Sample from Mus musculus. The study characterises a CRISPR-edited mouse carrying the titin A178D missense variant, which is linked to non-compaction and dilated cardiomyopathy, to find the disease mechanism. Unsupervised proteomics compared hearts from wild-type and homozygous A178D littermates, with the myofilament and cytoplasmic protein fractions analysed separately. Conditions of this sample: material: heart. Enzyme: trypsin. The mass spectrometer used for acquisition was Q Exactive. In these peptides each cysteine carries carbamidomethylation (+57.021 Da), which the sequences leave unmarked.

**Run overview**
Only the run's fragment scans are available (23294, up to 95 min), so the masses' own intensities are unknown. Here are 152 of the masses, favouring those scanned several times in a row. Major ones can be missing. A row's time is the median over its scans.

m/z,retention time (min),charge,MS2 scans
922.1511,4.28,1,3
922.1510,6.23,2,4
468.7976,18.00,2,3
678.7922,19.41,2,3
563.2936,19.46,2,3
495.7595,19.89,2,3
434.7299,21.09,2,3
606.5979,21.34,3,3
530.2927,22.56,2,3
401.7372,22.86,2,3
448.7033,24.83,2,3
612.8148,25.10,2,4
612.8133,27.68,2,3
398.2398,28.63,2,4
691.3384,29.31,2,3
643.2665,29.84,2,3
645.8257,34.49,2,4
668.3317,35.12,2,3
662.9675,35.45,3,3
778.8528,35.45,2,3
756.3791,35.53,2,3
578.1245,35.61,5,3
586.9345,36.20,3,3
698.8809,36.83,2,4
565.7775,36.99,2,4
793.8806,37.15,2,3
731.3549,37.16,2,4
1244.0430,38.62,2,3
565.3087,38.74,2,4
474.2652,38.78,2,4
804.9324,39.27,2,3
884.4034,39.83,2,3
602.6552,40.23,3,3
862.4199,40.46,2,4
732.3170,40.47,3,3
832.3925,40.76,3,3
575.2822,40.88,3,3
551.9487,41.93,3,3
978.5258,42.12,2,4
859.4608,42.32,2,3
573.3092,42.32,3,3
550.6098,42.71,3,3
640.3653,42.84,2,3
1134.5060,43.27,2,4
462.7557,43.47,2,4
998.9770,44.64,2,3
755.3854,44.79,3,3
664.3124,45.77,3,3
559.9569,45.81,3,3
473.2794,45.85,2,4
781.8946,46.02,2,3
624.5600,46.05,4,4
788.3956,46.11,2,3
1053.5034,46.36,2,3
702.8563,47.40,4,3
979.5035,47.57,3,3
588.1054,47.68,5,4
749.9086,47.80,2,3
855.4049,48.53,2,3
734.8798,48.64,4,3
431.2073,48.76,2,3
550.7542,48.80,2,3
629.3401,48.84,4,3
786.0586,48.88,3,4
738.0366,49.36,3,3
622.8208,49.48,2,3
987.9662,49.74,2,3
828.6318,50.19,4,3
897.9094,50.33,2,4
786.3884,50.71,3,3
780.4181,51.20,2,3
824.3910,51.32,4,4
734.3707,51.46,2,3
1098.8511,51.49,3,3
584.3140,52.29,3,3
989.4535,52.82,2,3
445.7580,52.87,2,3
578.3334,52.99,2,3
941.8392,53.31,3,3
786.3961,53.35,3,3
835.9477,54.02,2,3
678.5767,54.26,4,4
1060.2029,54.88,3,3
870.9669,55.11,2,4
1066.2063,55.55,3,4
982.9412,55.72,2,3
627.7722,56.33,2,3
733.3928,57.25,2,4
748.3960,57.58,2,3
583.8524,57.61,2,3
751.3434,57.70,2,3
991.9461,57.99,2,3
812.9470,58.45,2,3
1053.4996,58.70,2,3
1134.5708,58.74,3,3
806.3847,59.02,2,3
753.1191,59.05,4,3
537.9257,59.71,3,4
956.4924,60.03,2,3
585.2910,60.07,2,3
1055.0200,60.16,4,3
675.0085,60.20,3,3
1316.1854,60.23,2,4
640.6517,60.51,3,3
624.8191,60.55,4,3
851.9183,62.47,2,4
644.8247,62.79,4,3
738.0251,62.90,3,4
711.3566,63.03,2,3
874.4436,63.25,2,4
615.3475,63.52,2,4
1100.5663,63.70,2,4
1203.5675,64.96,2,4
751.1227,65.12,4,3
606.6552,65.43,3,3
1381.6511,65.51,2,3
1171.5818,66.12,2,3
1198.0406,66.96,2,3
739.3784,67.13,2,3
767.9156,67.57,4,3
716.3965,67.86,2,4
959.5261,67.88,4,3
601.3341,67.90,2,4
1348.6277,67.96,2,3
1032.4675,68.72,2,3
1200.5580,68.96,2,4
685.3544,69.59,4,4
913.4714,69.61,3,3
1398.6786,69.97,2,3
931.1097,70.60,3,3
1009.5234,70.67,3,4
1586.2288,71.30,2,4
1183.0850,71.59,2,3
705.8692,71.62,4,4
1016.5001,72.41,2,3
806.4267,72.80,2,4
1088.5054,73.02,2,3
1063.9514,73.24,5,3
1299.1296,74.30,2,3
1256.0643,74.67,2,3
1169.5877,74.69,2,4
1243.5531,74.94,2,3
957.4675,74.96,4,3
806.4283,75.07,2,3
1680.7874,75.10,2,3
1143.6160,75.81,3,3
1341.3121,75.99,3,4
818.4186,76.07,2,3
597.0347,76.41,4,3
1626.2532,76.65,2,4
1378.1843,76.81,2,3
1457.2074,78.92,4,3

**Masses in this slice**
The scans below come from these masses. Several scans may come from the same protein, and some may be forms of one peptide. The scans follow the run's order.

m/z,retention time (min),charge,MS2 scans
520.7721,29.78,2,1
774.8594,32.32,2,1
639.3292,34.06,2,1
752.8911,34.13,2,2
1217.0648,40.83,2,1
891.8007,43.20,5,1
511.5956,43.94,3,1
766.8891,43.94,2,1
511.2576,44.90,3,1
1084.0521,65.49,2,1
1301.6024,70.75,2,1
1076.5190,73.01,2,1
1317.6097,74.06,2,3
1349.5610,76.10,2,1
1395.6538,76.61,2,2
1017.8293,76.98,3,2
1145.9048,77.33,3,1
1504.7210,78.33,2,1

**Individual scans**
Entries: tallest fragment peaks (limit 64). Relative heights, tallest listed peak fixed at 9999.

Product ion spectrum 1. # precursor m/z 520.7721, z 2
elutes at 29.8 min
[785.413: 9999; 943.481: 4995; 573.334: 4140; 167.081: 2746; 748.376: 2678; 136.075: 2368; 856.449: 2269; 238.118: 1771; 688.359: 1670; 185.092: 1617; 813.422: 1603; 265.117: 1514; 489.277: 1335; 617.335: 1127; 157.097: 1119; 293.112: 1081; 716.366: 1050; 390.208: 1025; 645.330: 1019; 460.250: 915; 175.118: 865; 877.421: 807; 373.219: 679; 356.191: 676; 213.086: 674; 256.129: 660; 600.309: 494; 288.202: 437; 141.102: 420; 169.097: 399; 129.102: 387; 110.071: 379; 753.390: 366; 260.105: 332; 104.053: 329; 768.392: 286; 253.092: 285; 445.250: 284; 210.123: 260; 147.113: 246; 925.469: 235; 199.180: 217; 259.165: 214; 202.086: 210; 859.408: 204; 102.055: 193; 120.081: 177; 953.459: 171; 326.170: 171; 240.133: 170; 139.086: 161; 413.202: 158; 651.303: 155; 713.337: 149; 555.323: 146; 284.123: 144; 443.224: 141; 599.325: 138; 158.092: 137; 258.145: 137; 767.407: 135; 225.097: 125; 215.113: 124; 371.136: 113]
Fragment matches: y1 +R 175.118, y3 +PT 373.219, y4 +S 460.250, y5 +L 573.334, y6 +D 688.359, y7 +P 785.413, y8 +A 856.449, y9 +S 943.481, b2 +PS 185.092, b3 +A 256.129, y1-NH3 158.092, y3-NH3 356.191, y4-NH3 443.224, y5-H2O 555.323, y7-H2O 767.407, y7-NH3 768.392, y9-H2O 925.469, b2-H2O 167.081, b3-H2O 238.118, a2 157.097, AP-CO internal 141.102, AP internal 169.097, PD internal 213.086, APD internal 284.123, PDL internal 326.170, PDLS internal 413.202
Possible sequences:
1. PSAPDLSPTR (99%)
From: Isoform 2 of Sorbin and SH3 domain-containing protein 2 (Sorbs2, Q3UTJ2-2) (or a close relative)

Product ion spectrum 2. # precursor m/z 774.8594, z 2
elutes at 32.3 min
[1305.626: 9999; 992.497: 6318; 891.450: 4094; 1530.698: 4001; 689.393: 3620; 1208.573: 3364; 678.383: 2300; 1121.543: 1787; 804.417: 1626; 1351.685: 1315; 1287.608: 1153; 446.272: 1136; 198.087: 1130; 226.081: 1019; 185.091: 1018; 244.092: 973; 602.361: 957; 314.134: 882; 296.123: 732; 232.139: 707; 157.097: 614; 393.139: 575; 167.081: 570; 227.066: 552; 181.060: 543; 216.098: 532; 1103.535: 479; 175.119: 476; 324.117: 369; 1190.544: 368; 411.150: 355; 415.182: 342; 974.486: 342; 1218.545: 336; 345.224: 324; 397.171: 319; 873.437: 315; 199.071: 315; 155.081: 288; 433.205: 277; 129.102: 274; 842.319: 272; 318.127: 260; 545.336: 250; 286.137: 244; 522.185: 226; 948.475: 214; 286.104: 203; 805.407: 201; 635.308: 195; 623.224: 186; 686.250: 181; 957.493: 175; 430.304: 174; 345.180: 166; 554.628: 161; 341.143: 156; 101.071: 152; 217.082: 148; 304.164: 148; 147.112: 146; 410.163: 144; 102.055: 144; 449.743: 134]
Fragment matches: y1 +R 175.119, y2 +G 232.139, y3 +L 345.224, y4 +T 446.272, y5 +V 545.336, y6 +G 602.361, y7 +S 689.393, y8 +D 804.417, y9 +S 891.450, y10 +T 992.497, y11 +E 1121.543, y12 +S 1208.573, y13 +P 1305.626, b2 +QD 244.092, b3 +P 341.143, y9-H2O 873.437, y10-H2O 974.486, y11-H2O 1103.535, y13-H2O 1287.608, b2-H2O 226.081, b2-NH3 227.066, b3-NH3 324.117, b4-H2O 410.163, b4-NH3 411.150, b8-H2O 842.319, a1 101.071, a2 216.098, GV-CO internal 129.102, GV internal 157.097, PS-H2O internal 167.081, PS internal 185.091, SE-H2O internal 199.071, SE internal 217.082, PSE-H2O internal 296.123, PSE internal 314.134, SET internal 318.127, PSET internal 415.182, immonium E 102.055
Possible sequences:
1. QDPSETSDSGVTLGR (99%)
From: Laminin subunit alpha-4 (Lama4, P97927)

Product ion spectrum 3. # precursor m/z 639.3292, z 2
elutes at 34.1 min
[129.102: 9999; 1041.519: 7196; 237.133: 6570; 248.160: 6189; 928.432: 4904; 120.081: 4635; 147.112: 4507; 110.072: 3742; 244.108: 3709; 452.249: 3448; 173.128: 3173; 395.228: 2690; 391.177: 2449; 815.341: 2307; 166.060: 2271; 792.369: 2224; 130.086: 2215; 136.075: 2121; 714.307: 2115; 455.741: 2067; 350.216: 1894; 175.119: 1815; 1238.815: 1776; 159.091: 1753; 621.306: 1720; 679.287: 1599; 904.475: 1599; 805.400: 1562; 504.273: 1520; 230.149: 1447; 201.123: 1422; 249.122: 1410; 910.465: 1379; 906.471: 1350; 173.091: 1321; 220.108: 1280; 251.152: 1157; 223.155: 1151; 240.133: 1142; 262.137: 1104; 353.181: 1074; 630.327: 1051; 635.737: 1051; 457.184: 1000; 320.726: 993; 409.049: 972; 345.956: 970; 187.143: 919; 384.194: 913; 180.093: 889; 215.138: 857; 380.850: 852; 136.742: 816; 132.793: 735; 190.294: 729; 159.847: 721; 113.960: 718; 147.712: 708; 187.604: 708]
Fragment matches: y2 +KD 262.137, y3 +E 391.177, y6 +HGE 714.307, y7 +T 815.341, y8 +I 928.432, y9 +I 1041.519, b2 +VH 237.133, b3 +I 350.216, parent-H2O++ 630.327, immonium H 110.072
Possible sequences:
1. VHIITHGEEKD (99%)
From: Myosin regulatory light chain 2, ventricular/cardiac muscle isoform (Myl2, P51667)

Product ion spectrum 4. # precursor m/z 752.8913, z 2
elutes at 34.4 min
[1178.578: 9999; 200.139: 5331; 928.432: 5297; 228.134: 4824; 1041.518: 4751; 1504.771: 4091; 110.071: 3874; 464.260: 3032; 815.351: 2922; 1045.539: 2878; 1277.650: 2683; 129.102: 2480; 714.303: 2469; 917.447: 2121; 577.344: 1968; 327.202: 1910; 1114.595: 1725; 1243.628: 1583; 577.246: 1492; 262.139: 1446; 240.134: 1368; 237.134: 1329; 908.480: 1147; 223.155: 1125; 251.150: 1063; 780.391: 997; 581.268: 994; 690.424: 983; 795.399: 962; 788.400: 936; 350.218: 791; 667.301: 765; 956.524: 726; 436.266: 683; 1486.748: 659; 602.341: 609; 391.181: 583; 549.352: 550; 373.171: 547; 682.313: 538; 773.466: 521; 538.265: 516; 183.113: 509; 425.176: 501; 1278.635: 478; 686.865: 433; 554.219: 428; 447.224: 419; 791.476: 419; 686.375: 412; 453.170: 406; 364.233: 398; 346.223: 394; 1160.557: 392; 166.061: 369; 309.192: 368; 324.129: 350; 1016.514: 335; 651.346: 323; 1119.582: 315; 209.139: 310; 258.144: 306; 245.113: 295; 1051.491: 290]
Compared with scan 3, this peptide measures about 227.12 Da heavier. Shared peaks include scan 3's y2, y3, y6, y7, y8 and y9. Shifted by that mass: scan 3's b2 to 464.260 (b4 here), b3 to 577.344 (b5 here).
Fragment matches: y2 +KD 262.139, y3 +E 391.181, y5 +GE 577.246, y6 +H 714.303, y7 +T 815.351, y8 +I 928.432, y9 +I 1041.518, y10 +H 1178.578, y11 +V 1277.650, b2 +NL 228.134, b3 +V 327.202, b4 +H 464.260, b5 +I 577.344, b6 +I 690.424, b7 +T 791.476, b10 +HGE 1114.595, b12++ +EK 686.375, y2-NH3 245.113, y3-H2O 373.171, y10-H2O 1160.557, y12-H2O++ 686.865, b3-H2O 309.192, b7-H2O 773.466, a2 200.139, a4 436.266, a5 549.352, parent 1504.771, VH-CO internal 209.139, HI-CO internal 223.155, VH internal 237.134, EK-H2O internal 240.134, HI internal 251.150, EK internal 258.144, HGE internal 324.129, LVH internal 350.218, HII internal 364.233, THGE internal 425.176, HGEE internal 453.170, immonium H 110.071
Possible sequences:
1. NLVHIITHGEEKD (99%)
From: Myosin regulatory light chain 2, ventricular/cardiac muscle isoform (Myl2, P51667)

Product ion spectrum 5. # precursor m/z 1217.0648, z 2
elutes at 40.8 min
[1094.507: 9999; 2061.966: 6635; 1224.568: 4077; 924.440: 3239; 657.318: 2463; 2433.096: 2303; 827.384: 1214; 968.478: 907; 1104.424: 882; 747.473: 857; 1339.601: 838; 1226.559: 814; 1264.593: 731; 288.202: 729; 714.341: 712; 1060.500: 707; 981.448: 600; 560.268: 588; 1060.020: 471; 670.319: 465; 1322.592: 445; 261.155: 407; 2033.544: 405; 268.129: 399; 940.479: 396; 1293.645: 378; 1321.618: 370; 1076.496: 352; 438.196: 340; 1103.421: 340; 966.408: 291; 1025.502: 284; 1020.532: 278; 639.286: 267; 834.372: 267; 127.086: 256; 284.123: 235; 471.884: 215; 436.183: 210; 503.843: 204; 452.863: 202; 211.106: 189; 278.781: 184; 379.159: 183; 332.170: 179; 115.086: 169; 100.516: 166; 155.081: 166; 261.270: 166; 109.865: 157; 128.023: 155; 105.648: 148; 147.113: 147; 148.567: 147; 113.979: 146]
Fragment matches: y1 +K 147.113, y3 +GG 261.155, y6 +P[Oxidation]GE 560.268, y7 +P 657.318, y8 +G 714.341, y9 +P[Oxidation] 827.384, y10 +P 924.440, y11 +G 981.448, y12 +P[Oxidation] 1094.507, y14 +GL 1264.593, y22 2061.966, y23++ +G 1060.020, b13 1226.559, b14 +L 1339.601, y12-H2O 1076.496, b14-H2O 1321.618, b14-NH3 1322.592, GP-CO internal 127.086, GP internal 155.081, PP[Oxidation] internal 211.106, GPP[Oxidation] internal 268.129, P[Oxidation]GPP[Oxidation]G internal 438.196
Possible sequences:
1. GEQGPP[Oxidation]GPTGFQGLP[Oxidation]GPP[Oxidation]GPP[Oxidation]GEGGK (65%)
2. another sequence or form (35%)
From: Collagen alpha-2(V) chain (Col5a2, Q3U962), if the peptide is right

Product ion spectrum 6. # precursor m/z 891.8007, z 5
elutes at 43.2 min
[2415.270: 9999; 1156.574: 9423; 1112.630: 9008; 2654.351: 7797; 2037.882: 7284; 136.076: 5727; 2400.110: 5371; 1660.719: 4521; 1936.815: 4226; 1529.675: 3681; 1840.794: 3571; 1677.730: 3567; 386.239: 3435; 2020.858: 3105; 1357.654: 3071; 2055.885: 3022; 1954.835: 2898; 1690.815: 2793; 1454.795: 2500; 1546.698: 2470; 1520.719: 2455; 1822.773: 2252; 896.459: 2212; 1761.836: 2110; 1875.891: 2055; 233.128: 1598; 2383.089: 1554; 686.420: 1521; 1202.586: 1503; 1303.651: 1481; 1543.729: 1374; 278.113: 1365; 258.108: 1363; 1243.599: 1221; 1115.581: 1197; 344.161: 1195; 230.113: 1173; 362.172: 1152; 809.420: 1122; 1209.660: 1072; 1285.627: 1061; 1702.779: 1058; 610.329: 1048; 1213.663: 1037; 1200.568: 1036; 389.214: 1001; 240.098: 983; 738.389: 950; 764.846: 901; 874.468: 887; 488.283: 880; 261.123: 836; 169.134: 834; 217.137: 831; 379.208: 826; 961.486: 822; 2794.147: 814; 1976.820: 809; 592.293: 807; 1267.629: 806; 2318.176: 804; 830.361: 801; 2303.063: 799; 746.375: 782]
Fragment matches: y4 386.239, y6 +SH 610.329, y7 +Q 738.389, y8 +A 809.420, y9 +S 896.459, y11 +PY 1156.574, y12 +S 1243.599, y13 +N 1357.654, y14 +Y 1520.719, y16 +GL 1690.815, y17 +A 1761.836, y18 +N 1875.891, y21 +YTY 2303.063, y22 +P 2400.110, y22++ 1200.568, b3 +QIH 379.208, b6 +MVH 746.375, b7 +K 874.468, b13 1546.698, b14 +M 1677.730, b15 +Y 1840.794, b16 +N 1954.835, b17 +T 2055.885, y22-NH3 2383.089, b5-NH3 592.293, b13-NH3 1529.675, b13-H2O++ 764.846, b14-NH3 1660.719, b14-H2O++ 830.361, b15-H2O 1822.773, b16-H2O 1936.815, b17-H2O 2037.882, PY-CO internal 233.128, PY internal 261.123, YN internal 278.113, TPY-H2O internal 344.161, TPY internal 362.172, immonium Y 136.076
Possible sequences:
1. QIHMVHKPDEDTDMYNTPYTYNAGLYNSPYSAQSHPAAK (90%)
From: Isoform 2 of Sorbin and SH3 domain-containing protein 2 (Sorbs2, Q3UTJ2-2) (or a close relative)

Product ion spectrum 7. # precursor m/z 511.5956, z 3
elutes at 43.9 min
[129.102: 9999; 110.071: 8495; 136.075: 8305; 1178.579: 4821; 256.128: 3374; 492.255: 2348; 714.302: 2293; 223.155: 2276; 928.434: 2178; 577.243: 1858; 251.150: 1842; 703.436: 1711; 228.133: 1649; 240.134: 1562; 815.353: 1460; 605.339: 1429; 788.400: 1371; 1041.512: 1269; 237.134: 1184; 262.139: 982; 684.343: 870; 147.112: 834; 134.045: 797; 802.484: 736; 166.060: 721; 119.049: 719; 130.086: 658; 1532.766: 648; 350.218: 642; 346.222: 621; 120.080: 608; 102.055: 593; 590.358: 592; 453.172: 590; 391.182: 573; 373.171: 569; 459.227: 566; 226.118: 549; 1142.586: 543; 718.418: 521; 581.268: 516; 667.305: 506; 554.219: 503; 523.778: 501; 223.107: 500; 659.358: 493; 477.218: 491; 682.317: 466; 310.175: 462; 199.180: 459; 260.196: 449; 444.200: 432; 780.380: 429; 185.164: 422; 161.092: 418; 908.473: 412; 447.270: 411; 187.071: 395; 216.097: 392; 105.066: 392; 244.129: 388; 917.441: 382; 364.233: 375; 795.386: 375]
Against scan 4, this peptide measures about 28.00 Da heavier. Recurring here: scan 4's y2, y3, y5, y6, y7, y8, y9 and y10. Moved by the same mass: scan 4's b2 to 256.128, b4 to 492.255, b5 to 605.339, b6 to 718.418, b10 to 1142.586.
Fragment matches: y1 +D 134.045, y2 +K 262.139, y3 +E 391.182, y5 +GE 577.243, y6 +H 714.302, y7 +T 815.353, y8 +I 928.434, y9 +I 1041.512, y10 +H 1178.579, b2 +[Formyl]-NL 256.128, b4 +VH 492.255, b5 +I 605.339, b6 +I 718.418, b10 1142.586, y2-H2O 244.129, y3-H2O 373.171, a2 228.133, parent 1532.766, GE internal 187.071, HI-CO internal 223.155, VH internal 237.134, HI internal 251.150, LVH internal 350.218, HII internal 364.233, HGEE internal 453.172, immonium E 102.055, immonium H 110.071
Possible sequences:
1. [Formyl]-NLVHIITHGEEKD (80%)
2. another sequence or form (20%)
From: Myosin regulatory light chain 2, ventricular/cardiac muscle isoform (Myl2, P51667), if the peptide is right

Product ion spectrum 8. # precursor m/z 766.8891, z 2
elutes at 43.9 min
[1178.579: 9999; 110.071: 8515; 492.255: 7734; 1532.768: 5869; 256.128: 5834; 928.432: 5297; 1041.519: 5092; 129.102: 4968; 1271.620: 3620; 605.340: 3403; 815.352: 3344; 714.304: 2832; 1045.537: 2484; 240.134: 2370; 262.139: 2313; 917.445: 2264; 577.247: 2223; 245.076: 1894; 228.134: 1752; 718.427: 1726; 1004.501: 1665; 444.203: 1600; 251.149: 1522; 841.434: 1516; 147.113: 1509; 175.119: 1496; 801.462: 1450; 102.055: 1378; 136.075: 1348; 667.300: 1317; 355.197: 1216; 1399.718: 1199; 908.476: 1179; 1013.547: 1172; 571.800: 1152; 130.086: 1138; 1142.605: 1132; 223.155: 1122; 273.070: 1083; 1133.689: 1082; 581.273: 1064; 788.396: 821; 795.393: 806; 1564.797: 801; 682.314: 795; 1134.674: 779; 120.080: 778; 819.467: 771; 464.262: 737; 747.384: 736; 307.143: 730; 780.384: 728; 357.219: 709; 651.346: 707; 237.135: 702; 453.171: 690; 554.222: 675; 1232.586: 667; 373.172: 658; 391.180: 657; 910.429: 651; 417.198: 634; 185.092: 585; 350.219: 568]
Compared with scan 4, the neutral mass is about 28.00 Da heavier. The peaks in common include scan 4's y2, y3, y5, y6, y7, y8, y9 and y10. Shifted by that mass: scan 4's b2 to 256.128, b3 to 355.197, b4 to 492.255, b5 to 605.340, b6 to 718.427.
Fragment matches: y2 +KD 262.139, y3 +E 391.180, y5 +GE 577.247, y6 +H 714.304, y7 +T 815.352, y8 +I 928.432, y9 +I 1041.519, y10 +H 1178.579, b2 +[Formyl]-NL 256.128, b3 +V 355.197, b4 +H 492.255, b5 +I 605.340, b6 +I 718.427, b7 +T 819.467, b9 +HG 1013.547, b10 +E 1142.605, b10++ 571.800, b11 +E 1271.620, b12 +K 1399.718, y3-H2O 373.172, y8-H2O 910.429, y10-NH3++ 581.273, b7-H2O 801.462, a2 228.134, a4 464.262, parent 1532.768, HI-CO internal 223.155, VH internal 237.135, HI internal 251.149, LVH internal 350.219, HGEE internal 453.171, immonium E 102.055, immonium H 110.071
Possible sequences:
1. [Formyl]-NLVHIITHGEEKD (85%)
2. another sequence or form (15%)
From: Myosin regulatory light chain 2, ventricular/cardiac muscle isoform (Myl2, P51667)

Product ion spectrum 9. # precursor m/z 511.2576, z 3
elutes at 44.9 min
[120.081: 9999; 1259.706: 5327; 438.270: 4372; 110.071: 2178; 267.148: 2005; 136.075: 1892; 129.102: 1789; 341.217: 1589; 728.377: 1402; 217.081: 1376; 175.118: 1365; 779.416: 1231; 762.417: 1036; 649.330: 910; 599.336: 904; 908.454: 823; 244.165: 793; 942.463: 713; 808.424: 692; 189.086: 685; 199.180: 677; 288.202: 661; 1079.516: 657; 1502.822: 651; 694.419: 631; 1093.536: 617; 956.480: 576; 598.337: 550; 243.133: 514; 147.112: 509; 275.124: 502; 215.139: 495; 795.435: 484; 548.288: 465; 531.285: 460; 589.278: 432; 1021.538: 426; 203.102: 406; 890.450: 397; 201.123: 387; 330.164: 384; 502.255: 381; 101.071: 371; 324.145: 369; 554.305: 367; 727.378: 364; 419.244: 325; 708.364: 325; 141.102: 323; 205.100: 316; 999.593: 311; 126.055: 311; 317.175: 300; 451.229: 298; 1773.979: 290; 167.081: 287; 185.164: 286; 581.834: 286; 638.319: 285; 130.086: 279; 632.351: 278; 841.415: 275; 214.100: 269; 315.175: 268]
Fragment matches: y1 +K 147.112, y2 +P 244.165, y3 +P 341.217, y4 +P 438.270, y6 +GH 632.351, y7 +F 779.416, y8 +E 908.454, y9 +L 1021.538, y1-H2O 129.102, y1-NH3 130.086, y8-H2O 890.450, a2 267.148, SE-CO internal 189.086, EL-CO internal 215.139, SE internal 217.081, EL internal 243.133, SEL internal 330.164, immonium H 110.071, immonium F 120.081
Possible sequences:
1. FFSELEFGHPPPK (98%)
From: Isoform 2 of Sorbin and SH3 domain-containing protein 2 (Sorbs2, Q3UTJ2-2) (or a close relative)

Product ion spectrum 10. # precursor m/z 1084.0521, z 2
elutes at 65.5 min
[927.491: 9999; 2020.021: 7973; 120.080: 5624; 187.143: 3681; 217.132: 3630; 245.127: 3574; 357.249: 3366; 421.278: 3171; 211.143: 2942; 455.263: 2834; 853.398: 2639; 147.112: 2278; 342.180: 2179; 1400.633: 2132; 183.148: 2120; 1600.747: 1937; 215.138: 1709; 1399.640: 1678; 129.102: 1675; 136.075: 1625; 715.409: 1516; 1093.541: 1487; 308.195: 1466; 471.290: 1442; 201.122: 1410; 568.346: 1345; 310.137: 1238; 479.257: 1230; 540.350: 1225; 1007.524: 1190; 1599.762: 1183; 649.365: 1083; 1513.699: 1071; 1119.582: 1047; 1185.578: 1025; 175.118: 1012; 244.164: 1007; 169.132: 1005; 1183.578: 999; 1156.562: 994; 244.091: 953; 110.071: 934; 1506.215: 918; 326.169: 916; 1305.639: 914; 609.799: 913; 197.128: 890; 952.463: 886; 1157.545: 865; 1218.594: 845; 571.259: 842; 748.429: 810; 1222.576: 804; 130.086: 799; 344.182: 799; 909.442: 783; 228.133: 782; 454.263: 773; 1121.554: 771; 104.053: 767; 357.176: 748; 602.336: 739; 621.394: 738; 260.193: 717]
Fragment matches: y1 +K 147.112, y2 +I 260.193, y3 +P 357.249, y4 +N 471.290, y6 +LM 715.409, y8 +PD 927.491, y10 +ND 1156.562, y12 +NE 1399.640, y14 +SI 1599.762, y18 2020.021, b2 +FP 245.127, b3 +P 342.180, b4 +L 455.263, b5 +I 568.346, y1-H2O 129.102, y1-NH3 130.086, y4-NH3 454.263, a2 217.132, a5 540.350, PL-CO internal 183.148, IS internal 201.122, PL internal 211.143, IN internal 228.133, NE internal 244.091, PPL internal 308.195, PDL internal 326.169, INE internal 357.176, PPLI internal 421.278, PPLISI internal 621.394, immonium M 104.053, immonium F 120.080, y12 M+1 1400.633
Possible sequences:
1. FPPLISINENDPDLMNPIK (90%)
From: NADH-ubiquinone oxidoreductase chain 5 (Mtnd5, P03921)

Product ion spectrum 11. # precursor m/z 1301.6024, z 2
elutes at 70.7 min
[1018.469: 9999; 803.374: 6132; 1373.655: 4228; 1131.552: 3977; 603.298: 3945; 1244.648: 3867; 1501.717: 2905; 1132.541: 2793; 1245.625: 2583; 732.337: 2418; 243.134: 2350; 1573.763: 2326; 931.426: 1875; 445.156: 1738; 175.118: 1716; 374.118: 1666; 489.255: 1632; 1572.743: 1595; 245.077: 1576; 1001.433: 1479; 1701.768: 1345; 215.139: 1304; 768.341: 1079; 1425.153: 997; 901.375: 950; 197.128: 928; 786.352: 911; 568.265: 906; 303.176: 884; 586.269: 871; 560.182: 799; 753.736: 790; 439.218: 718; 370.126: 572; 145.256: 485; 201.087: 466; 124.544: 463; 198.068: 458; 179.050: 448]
Fragment matches: y1 +R 175.118, y2 +Q 303.176, y3 +W 489.255, y4 +N 603.298, y5 +E 732.337, y6 +A 803.374, y7 +Q 931.426, y8 +S 1018.469, y9 +L 1131.552, y10 +L 1244.648, y11 +E 1373.655, y12 +Q 1501.717, b2 +EL 243.134, b5 +VDE 586.269, b7 +EA 786.352, b8 +D 901.375, y8-NH3 1001.433, b4-H2O 439.218, b5-H2O 568.265, b7-H2O 768.341, a2 215.139, EA internal 201.087, DE internal 245.077, DEE internal 374.118, DEEA internal 445.156
Possible sequences:
1. ELVDEEADEAQELLSQAENWQR (99%)
From: Laminin subunit alpha-4 (Lama4, P97927)

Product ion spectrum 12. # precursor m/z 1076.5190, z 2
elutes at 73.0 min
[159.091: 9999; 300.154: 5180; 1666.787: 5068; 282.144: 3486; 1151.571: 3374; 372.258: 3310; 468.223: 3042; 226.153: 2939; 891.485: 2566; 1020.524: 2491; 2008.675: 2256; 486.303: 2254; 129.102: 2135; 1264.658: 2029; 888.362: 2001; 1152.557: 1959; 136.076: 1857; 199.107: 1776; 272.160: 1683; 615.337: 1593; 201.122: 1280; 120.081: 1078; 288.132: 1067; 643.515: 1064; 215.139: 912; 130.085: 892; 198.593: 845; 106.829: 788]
Fragment matches: no ion series assigned
Possible sequences: not identified

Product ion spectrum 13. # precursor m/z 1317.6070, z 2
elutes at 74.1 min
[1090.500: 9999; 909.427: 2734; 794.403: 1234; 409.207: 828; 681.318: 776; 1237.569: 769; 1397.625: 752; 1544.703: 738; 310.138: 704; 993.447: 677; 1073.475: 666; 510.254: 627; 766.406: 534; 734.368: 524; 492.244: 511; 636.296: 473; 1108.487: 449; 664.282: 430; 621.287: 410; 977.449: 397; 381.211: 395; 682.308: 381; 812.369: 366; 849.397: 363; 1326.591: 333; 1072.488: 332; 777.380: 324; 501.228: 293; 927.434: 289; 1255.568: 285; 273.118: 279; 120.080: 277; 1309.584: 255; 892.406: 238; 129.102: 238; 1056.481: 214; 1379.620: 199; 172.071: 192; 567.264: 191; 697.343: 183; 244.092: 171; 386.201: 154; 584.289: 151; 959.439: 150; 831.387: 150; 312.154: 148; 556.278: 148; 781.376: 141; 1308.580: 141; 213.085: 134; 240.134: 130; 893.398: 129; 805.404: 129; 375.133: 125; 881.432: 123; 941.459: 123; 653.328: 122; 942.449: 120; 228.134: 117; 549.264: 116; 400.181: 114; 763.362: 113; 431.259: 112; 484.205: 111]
Fragment matches: y6 682.308, y7 +V 781.376, y9 +PD 993.447, y10 +P 1090.500, y11 +F 1237.569, b4 492.244, b5 +E 621.287, b6 +I 734.368, b7 +D 849.397, b8 +Q 977.449, b9 +M 1108.487, b10 +F 1255.568, b11 +A 1326.591, b12 +A 1397.625, b13 +F 1544.703, b16++ +PPD 927.434, y6-H2O 664.282, y7-H2O 763.362, y10-H2O 1072.488, y10-NH3 1073.475, b7-H2O 831.387, b8-H2O 959.439, b11-NH3 1309.584, b12-H2O 1379.620, b14-H2O++ 812.369, parent-H2O++ 1308.580, GN internal 172.071, PD internal 213.085, NL internal 228.134, DQ internal 244.092, TGN internal 273.118, PPD internal 310.138, PDV internal 312.154, DQM internal 375.133, TGNL internal 386.201, GNLD internal 400.181, PPDV internal 409.207, PPDVT internal 510.254, immonium F 120.080
Possible sequences:
1. FSKEEIDQMFAAFPPDVTGNLDY (99%)
From: Myosin regulatory light chain 2, ventricular/cardiac muscle isoform (Myl2, P51667)

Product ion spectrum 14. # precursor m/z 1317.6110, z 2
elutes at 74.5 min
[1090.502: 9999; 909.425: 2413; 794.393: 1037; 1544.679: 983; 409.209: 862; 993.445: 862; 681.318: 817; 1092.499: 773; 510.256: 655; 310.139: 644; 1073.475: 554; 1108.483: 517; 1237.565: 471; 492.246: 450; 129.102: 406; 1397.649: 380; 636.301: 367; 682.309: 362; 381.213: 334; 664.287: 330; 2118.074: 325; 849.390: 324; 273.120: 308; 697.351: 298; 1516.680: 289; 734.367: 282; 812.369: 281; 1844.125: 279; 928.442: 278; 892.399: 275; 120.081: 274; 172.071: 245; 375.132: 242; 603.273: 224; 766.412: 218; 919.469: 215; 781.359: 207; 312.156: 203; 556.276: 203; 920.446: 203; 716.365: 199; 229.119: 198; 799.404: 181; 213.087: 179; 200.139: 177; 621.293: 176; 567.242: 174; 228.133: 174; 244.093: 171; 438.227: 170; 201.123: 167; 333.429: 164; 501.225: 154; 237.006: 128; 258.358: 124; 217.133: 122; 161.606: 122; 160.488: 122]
Same precursor as scan 13 and at about the same time. Recurring here: scan 13's b9, b12, b13, y6, y7, y9, y10 and y11.
Fragment matches: y6 682.309, y7 +V 781.359, y9 +PD 993.445, y10 +P 1090.502, y11 +F 1237.565, b4 492.246, b5 +E 621.293, b6 +I 734.367, b7 +D 849.390, b9 +QM 1108.483, b12 +FAA 1397.649, b13 +F 1544.679, y6-H2O 664.287, y10-NH3 1073.475, b5-H2O 603.273, b6-H2O 716.365, b14-H2O++ 812.369, GN internal 172.071, NL-CO internal 200.139, VT internal 201.123, PD internal 213.087, NL internal 228.133, ID internal 229.119, DQ internal 244.093, TGN internal 273.120, PPD internal 310.139, PDV internal 312.156, DQM internal 375.132, PPDV internal 409.209, PPDVT internal 510.256, immonium F 120.081
Possible sequences:
1. FSKEEIDQMFAAFPPDVTGNLDY (90%)
From: Myosin regulatory light chain 2, ventricular/cardiac muscle isoform (Myl2, P51667)

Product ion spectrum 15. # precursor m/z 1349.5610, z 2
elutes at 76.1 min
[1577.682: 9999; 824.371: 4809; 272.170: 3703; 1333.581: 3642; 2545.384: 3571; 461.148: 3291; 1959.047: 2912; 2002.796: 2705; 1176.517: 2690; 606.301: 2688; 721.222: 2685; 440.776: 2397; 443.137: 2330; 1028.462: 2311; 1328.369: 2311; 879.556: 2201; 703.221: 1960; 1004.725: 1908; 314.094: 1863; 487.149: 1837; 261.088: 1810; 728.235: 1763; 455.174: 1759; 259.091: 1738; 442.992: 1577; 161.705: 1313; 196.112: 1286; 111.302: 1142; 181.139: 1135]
Fragment matches: y2 +PR 272.170, y5 +NGY 606.301, y7 +SM 824.371, y9 +GF 1028.462, y12 +SAF 1333.581, y14 +PF 1577.682, b4 461.148, b6 +ME 721.222, b3-H2O 314.094, b4-H2O 443.137, b6-H2O 703.221
Possible sequences:
1. DSEEMEIDGDPFSAFGFSMNGYPR (90%)
From: DnaJ homolog subfamily B member 4 (Dnajb4, Q9D832)

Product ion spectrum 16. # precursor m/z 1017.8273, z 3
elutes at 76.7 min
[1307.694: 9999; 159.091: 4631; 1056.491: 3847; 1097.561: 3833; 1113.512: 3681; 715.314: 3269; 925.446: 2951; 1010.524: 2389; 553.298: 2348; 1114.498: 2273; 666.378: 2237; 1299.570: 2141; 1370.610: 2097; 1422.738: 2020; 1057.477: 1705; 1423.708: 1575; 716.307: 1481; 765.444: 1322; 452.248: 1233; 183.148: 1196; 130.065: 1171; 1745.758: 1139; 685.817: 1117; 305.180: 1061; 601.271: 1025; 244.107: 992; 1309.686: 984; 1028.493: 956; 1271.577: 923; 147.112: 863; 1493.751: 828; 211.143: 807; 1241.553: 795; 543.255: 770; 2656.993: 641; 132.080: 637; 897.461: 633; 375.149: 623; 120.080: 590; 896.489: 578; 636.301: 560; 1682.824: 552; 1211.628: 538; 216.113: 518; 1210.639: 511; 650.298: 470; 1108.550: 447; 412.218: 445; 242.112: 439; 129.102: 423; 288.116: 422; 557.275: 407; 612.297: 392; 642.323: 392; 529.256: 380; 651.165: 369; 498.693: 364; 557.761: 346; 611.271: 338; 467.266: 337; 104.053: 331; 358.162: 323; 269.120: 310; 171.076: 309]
Fragment matches: y1 +K 147.112, y3 +SA 305.180, y4 +F 452.248, y5 +T 553.298, y6 +L 666.378, y7 +V 765.444, y8 +M 896.489, y9 +N 1010.524, y10 +S 1097.561, y11 +L 1210.639, y12 +P 1307.694, y13 +D 1422.738, y14 +A 1493.751, b4 601.271, b5 +N 715.314, b5++ 358.162, b7 +PL 925.446, b8 +M 1056.491, b9 +G 1113.512, b10 +W 1299.570, b10++ 650.298, b11 +A 1370.610, b11++ 685.817, y1-H2O 129.102, b2-NH3 269.120, a8 1028.493, PL-CO internal 183.148, PL internal 211.143, GW-CO internal 216.113, GW internal 244.107, TAD internal 288.116, MGW internal 375.149, PLSN internal 412.218, PLSNM internal 543.255, PLSNMV internal 642.323, immonium M 104.053, immonium F 120.080, immonium W 159.091
Possible sequences:
1. ERWENPLMGWASTADPLSNMVLTFSAK (99%)
From: NADH dehydrogenase [ubiquinone] iron-sulfur protein 4, mitochondrial (Ndufs4, Q9CXZ1)

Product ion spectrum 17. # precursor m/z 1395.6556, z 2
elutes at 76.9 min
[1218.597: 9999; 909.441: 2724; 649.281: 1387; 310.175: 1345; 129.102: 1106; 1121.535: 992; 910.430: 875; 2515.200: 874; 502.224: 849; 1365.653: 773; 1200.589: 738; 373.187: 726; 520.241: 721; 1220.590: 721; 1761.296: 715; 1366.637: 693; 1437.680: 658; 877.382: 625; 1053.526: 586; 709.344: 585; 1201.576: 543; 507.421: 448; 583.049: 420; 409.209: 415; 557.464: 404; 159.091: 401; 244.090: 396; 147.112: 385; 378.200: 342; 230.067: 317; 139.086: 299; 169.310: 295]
Fragment matches: y1 +K 147.112, y2 +Y 310.175, y6 709.344, y10 1121.535, y11 +P 1218.597, y12 +F 1365.653, b4 520.241, b5 +E 649.281, b7 +ID 877.382, y1-H2O 129.102, y11-H2O 1200.589, y11-NH3 1201.576, b3-H2O 373.187, b4-H2O 502.224, DQ internal 244.090, PPDV internal 409.209
Possible sequences:
1. [Formyl]-FSKEEIDQMFAAFPPDVTGNLDYK (40%)
2. another sequence or form (60%)
From: Myosin regulatory light chain 2, ventricular/cardiac muscle isoform (Myl2, P51667), if the peptide is right

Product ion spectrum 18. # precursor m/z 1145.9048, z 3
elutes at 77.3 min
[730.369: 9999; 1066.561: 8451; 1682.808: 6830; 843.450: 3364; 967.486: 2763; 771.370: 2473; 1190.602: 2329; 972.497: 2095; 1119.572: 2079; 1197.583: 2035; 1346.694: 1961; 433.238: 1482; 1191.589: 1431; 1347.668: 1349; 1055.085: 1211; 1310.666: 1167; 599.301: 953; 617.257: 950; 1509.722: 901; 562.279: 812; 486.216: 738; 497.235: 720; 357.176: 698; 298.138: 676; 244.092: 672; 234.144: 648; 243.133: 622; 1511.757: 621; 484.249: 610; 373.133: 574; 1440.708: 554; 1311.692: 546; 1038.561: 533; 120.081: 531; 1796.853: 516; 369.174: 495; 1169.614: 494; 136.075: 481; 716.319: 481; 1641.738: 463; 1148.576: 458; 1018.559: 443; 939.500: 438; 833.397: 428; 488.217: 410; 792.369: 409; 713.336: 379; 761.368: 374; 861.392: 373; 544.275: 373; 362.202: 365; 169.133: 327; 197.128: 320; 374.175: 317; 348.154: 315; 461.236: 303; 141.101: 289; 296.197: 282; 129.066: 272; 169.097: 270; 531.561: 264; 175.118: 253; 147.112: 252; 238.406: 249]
Fragment matches: y1 +K 147.112, y2 +S 234.144, y3 +Q 362.202, y4 +A 433.238, y5 +E 562.279, y7 +PA 730.369, y8 +L 843.450, y9 +E 972.497, y10 +F 1119.572, y11 +A 1190.602, y13 +GV 1346.694, b7 771.370, b9 +PV 967.486, b9++ 484.249, b10 +V 1066.561, b11 +M 1197.583, b11++ 599.301, b12 +L 1310.666, b15 +ENE 1682.808, y5-H2O 544.275, y7-NH3 713.336, y7-NH3++ 357.176, b15-NH3++ 833.397, a9 939.500, a10 1038.561, PA-CO internal 141.101, PA internal 169.097, PV-CO internal 169.133, PV internal 197.128, LE internal 243.133, EN internal 244.092, PVV internal 296.197, PAE internal 298.138, AFE internal 348.154, PAEA internal 369.174, ENE internal 373.133, MLE internal 374.175, AFEL internal 461.236, LENE internal 486.216, MLEN internal 488.217, PAEAQ internal 497.235, immonium F 120.081, immonium Y 136.075
Possible sequences:
1. SAIRDNNPVVMLENELMYGVAFELPAEAQSK (99%)
From: Pyruvate dehydrogenase E1 component subunit beta, mitochondrial (Pdhb, Q9D051)

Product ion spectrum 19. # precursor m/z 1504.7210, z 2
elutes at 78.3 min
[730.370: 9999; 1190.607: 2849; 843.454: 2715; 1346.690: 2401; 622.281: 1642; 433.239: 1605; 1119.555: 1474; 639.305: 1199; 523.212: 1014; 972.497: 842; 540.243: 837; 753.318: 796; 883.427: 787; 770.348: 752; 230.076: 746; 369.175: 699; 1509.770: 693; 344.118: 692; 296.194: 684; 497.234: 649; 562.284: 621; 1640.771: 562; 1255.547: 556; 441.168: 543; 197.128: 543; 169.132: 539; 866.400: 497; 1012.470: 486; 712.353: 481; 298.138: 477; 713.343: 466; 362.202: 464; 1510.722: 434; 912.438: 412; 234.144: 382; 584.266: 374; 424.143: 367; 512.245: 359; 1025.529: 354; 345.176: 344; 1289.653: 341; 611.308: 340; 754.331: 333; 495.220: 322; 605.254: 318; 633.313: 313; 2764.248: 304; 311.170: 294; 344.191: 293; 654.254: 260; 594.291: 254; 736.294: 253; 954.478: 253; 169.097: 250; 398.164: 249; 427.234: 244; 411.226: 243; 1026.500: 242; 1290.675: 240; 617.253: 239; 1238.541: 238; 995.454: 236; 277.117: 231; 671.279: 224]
Compared with scan 18, this peptide measures about 427.27 Da lighter. Shared peaks include scan 18's y4, y5, y7, y8, y9, y10, y11 and y13. Shifted by that mass: scan 18's b10 to 639.305 (b6 here), b15 to 1255.547 (b11 here).
Fragment matches: y2 +SK 234.144, y3 +Q 362.202, y4 +A 433.239, y5 +E 562.284, y6 +A 633.313, y7 +P 730.370, y8 +L 843.454, y9 +E 972.497, y10 +F 1119.555, y11 +A 1190.607, y12 +V 1289.653, y13 +G 1346.690, y14 +Y 1509.770, y15 +M 1640.771, b2 +DN 230.076, b3 +N 344.118, b4 +P 441.168, b5 +V 540.243, b6 +V 639.305, b7 +M 770.348, b8 +L 883.427, b9 +E 1012.470, b11 +NE 1255.547, y3-H2O 344.191, y3-NH3 345.176, y7-H2O 712.353, y7-NH3 713.343, y9-H2O 954.478, b4-NH3 424.143, b5-NH3 523.212, b6-NH3 622.281, b7-NH3 753.318, b8-NH3 866.400, b9-NH3 995.454, b11-NH3 1238.541, a5 512.245, a6 611.308, PA internal 169.097, PV-CO internal 169.132, PV internal 197.128, FE internal 277.117, PVV internal 296.194, PAE internal 298.138, NPV internal 311.170, PAEA internal 369.175, PVVM internal 427.234, PAEAQ internal 497.234, PAEAQS internal 584.266
Possible sequences:
1. DNNPVVMLENELMYGVAFELPAEAQSK (98%)
From: Pyruvate dehydrogenase E1 component subunit beta, mitochondrial (Pdhb, Q9D051)

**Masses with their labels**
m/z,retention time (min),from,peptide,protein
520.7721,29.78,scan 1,PSAPDLSPTR,Sorbs2 (or a close relative)
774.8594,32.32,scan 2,QDPSETSDSGVTLGR,Lama4
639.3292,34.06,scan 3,VHIITHGEEKD,Myl2
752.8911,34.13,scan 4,NLVHIITHGEEKD,Myl2
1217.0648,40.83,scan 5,GEQGPP[Oxidation]GPTGFQGLP[Oxidation]GPP[Oxidation]GPP[Oxidation]GEGGK (uncertain),"Col5a2, if the peptide is right"
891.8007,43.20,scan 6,QIHMVHKPDEDTDMYNTPYTYNAGLYNSPYSAQSHPAAK,Sorbs2 (or a close relative)
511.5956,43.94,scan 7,[Formyl]-NLVHIITHGEEKD (uncertain),"Myl2, if the peptide is right"
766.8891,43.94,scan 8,[Formyl]-NLVHIITHGEEKD,Myl2
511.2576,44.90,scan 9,FFSELEFGHPPPK,Sorbs2 (or a close relative)
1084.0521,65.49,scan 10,FPPLISINENDPDLMNPIK,Mtnd5
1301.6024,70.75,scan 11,ELVDEEADEAQELLSQAENWQR,Lama4
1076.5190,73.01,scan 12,not assigned,-
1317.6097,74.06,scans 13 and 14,FSKEEIDQMFAAFPPDVTGNLDY,Myl2
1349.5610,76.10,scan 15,DSEEMEIDGDPFSAFGFSMNGYPR,Dnajb4
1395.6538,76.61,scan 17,[Formyl]-FSKEEIDQMFAAFPPDVTGNLDYK (only a guess),"Myl2, if the peptide is right"
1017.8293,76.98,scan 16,ERWENPLMGWASTADPLSNMVLTFSAK,Ndufs4
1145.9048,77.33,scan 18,SAIRDNNPVVMLENELMYGVAFELPAEAQSK,Pdhb
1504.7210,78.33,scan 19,DNNPVVMLENELMYGVAFELPAEAQSK,Pdhb

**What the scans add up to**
- Scans 1, 6 and 9: 3 peptides of Isoform 2 of Sorbin and SH3 domain-containing protein 2 (Sorbs2, Q3UTJ2-2). These scans cover residues 204-242, 367-376 and 395-407 of its 1295 residues. Each could also come from a close relative.
- Scans 2 and 11: 2 peptides of Laminin subunit alpha-4 (Lama4, P97927). These scans cover residues 45-59 and 434-455 of its 1816 residues.
- Scans 3, 4, 8, 13 and 14: 3 peptides of Myosin regulatory light chain 2, ventricular/cardiac muscle isoform (Myl2, P51667). These scans cover residues 130-152 and 154-166 of its 166 residues. Scans 7 and 17 may belong here too.
- Scans 18 and 19: 2 peptides of Pyruvate dehydrogenase E1 component subunit beta, mitochondrial (Pdhb, Q9D051). These scans cover residues 189-219 of its 359 residues.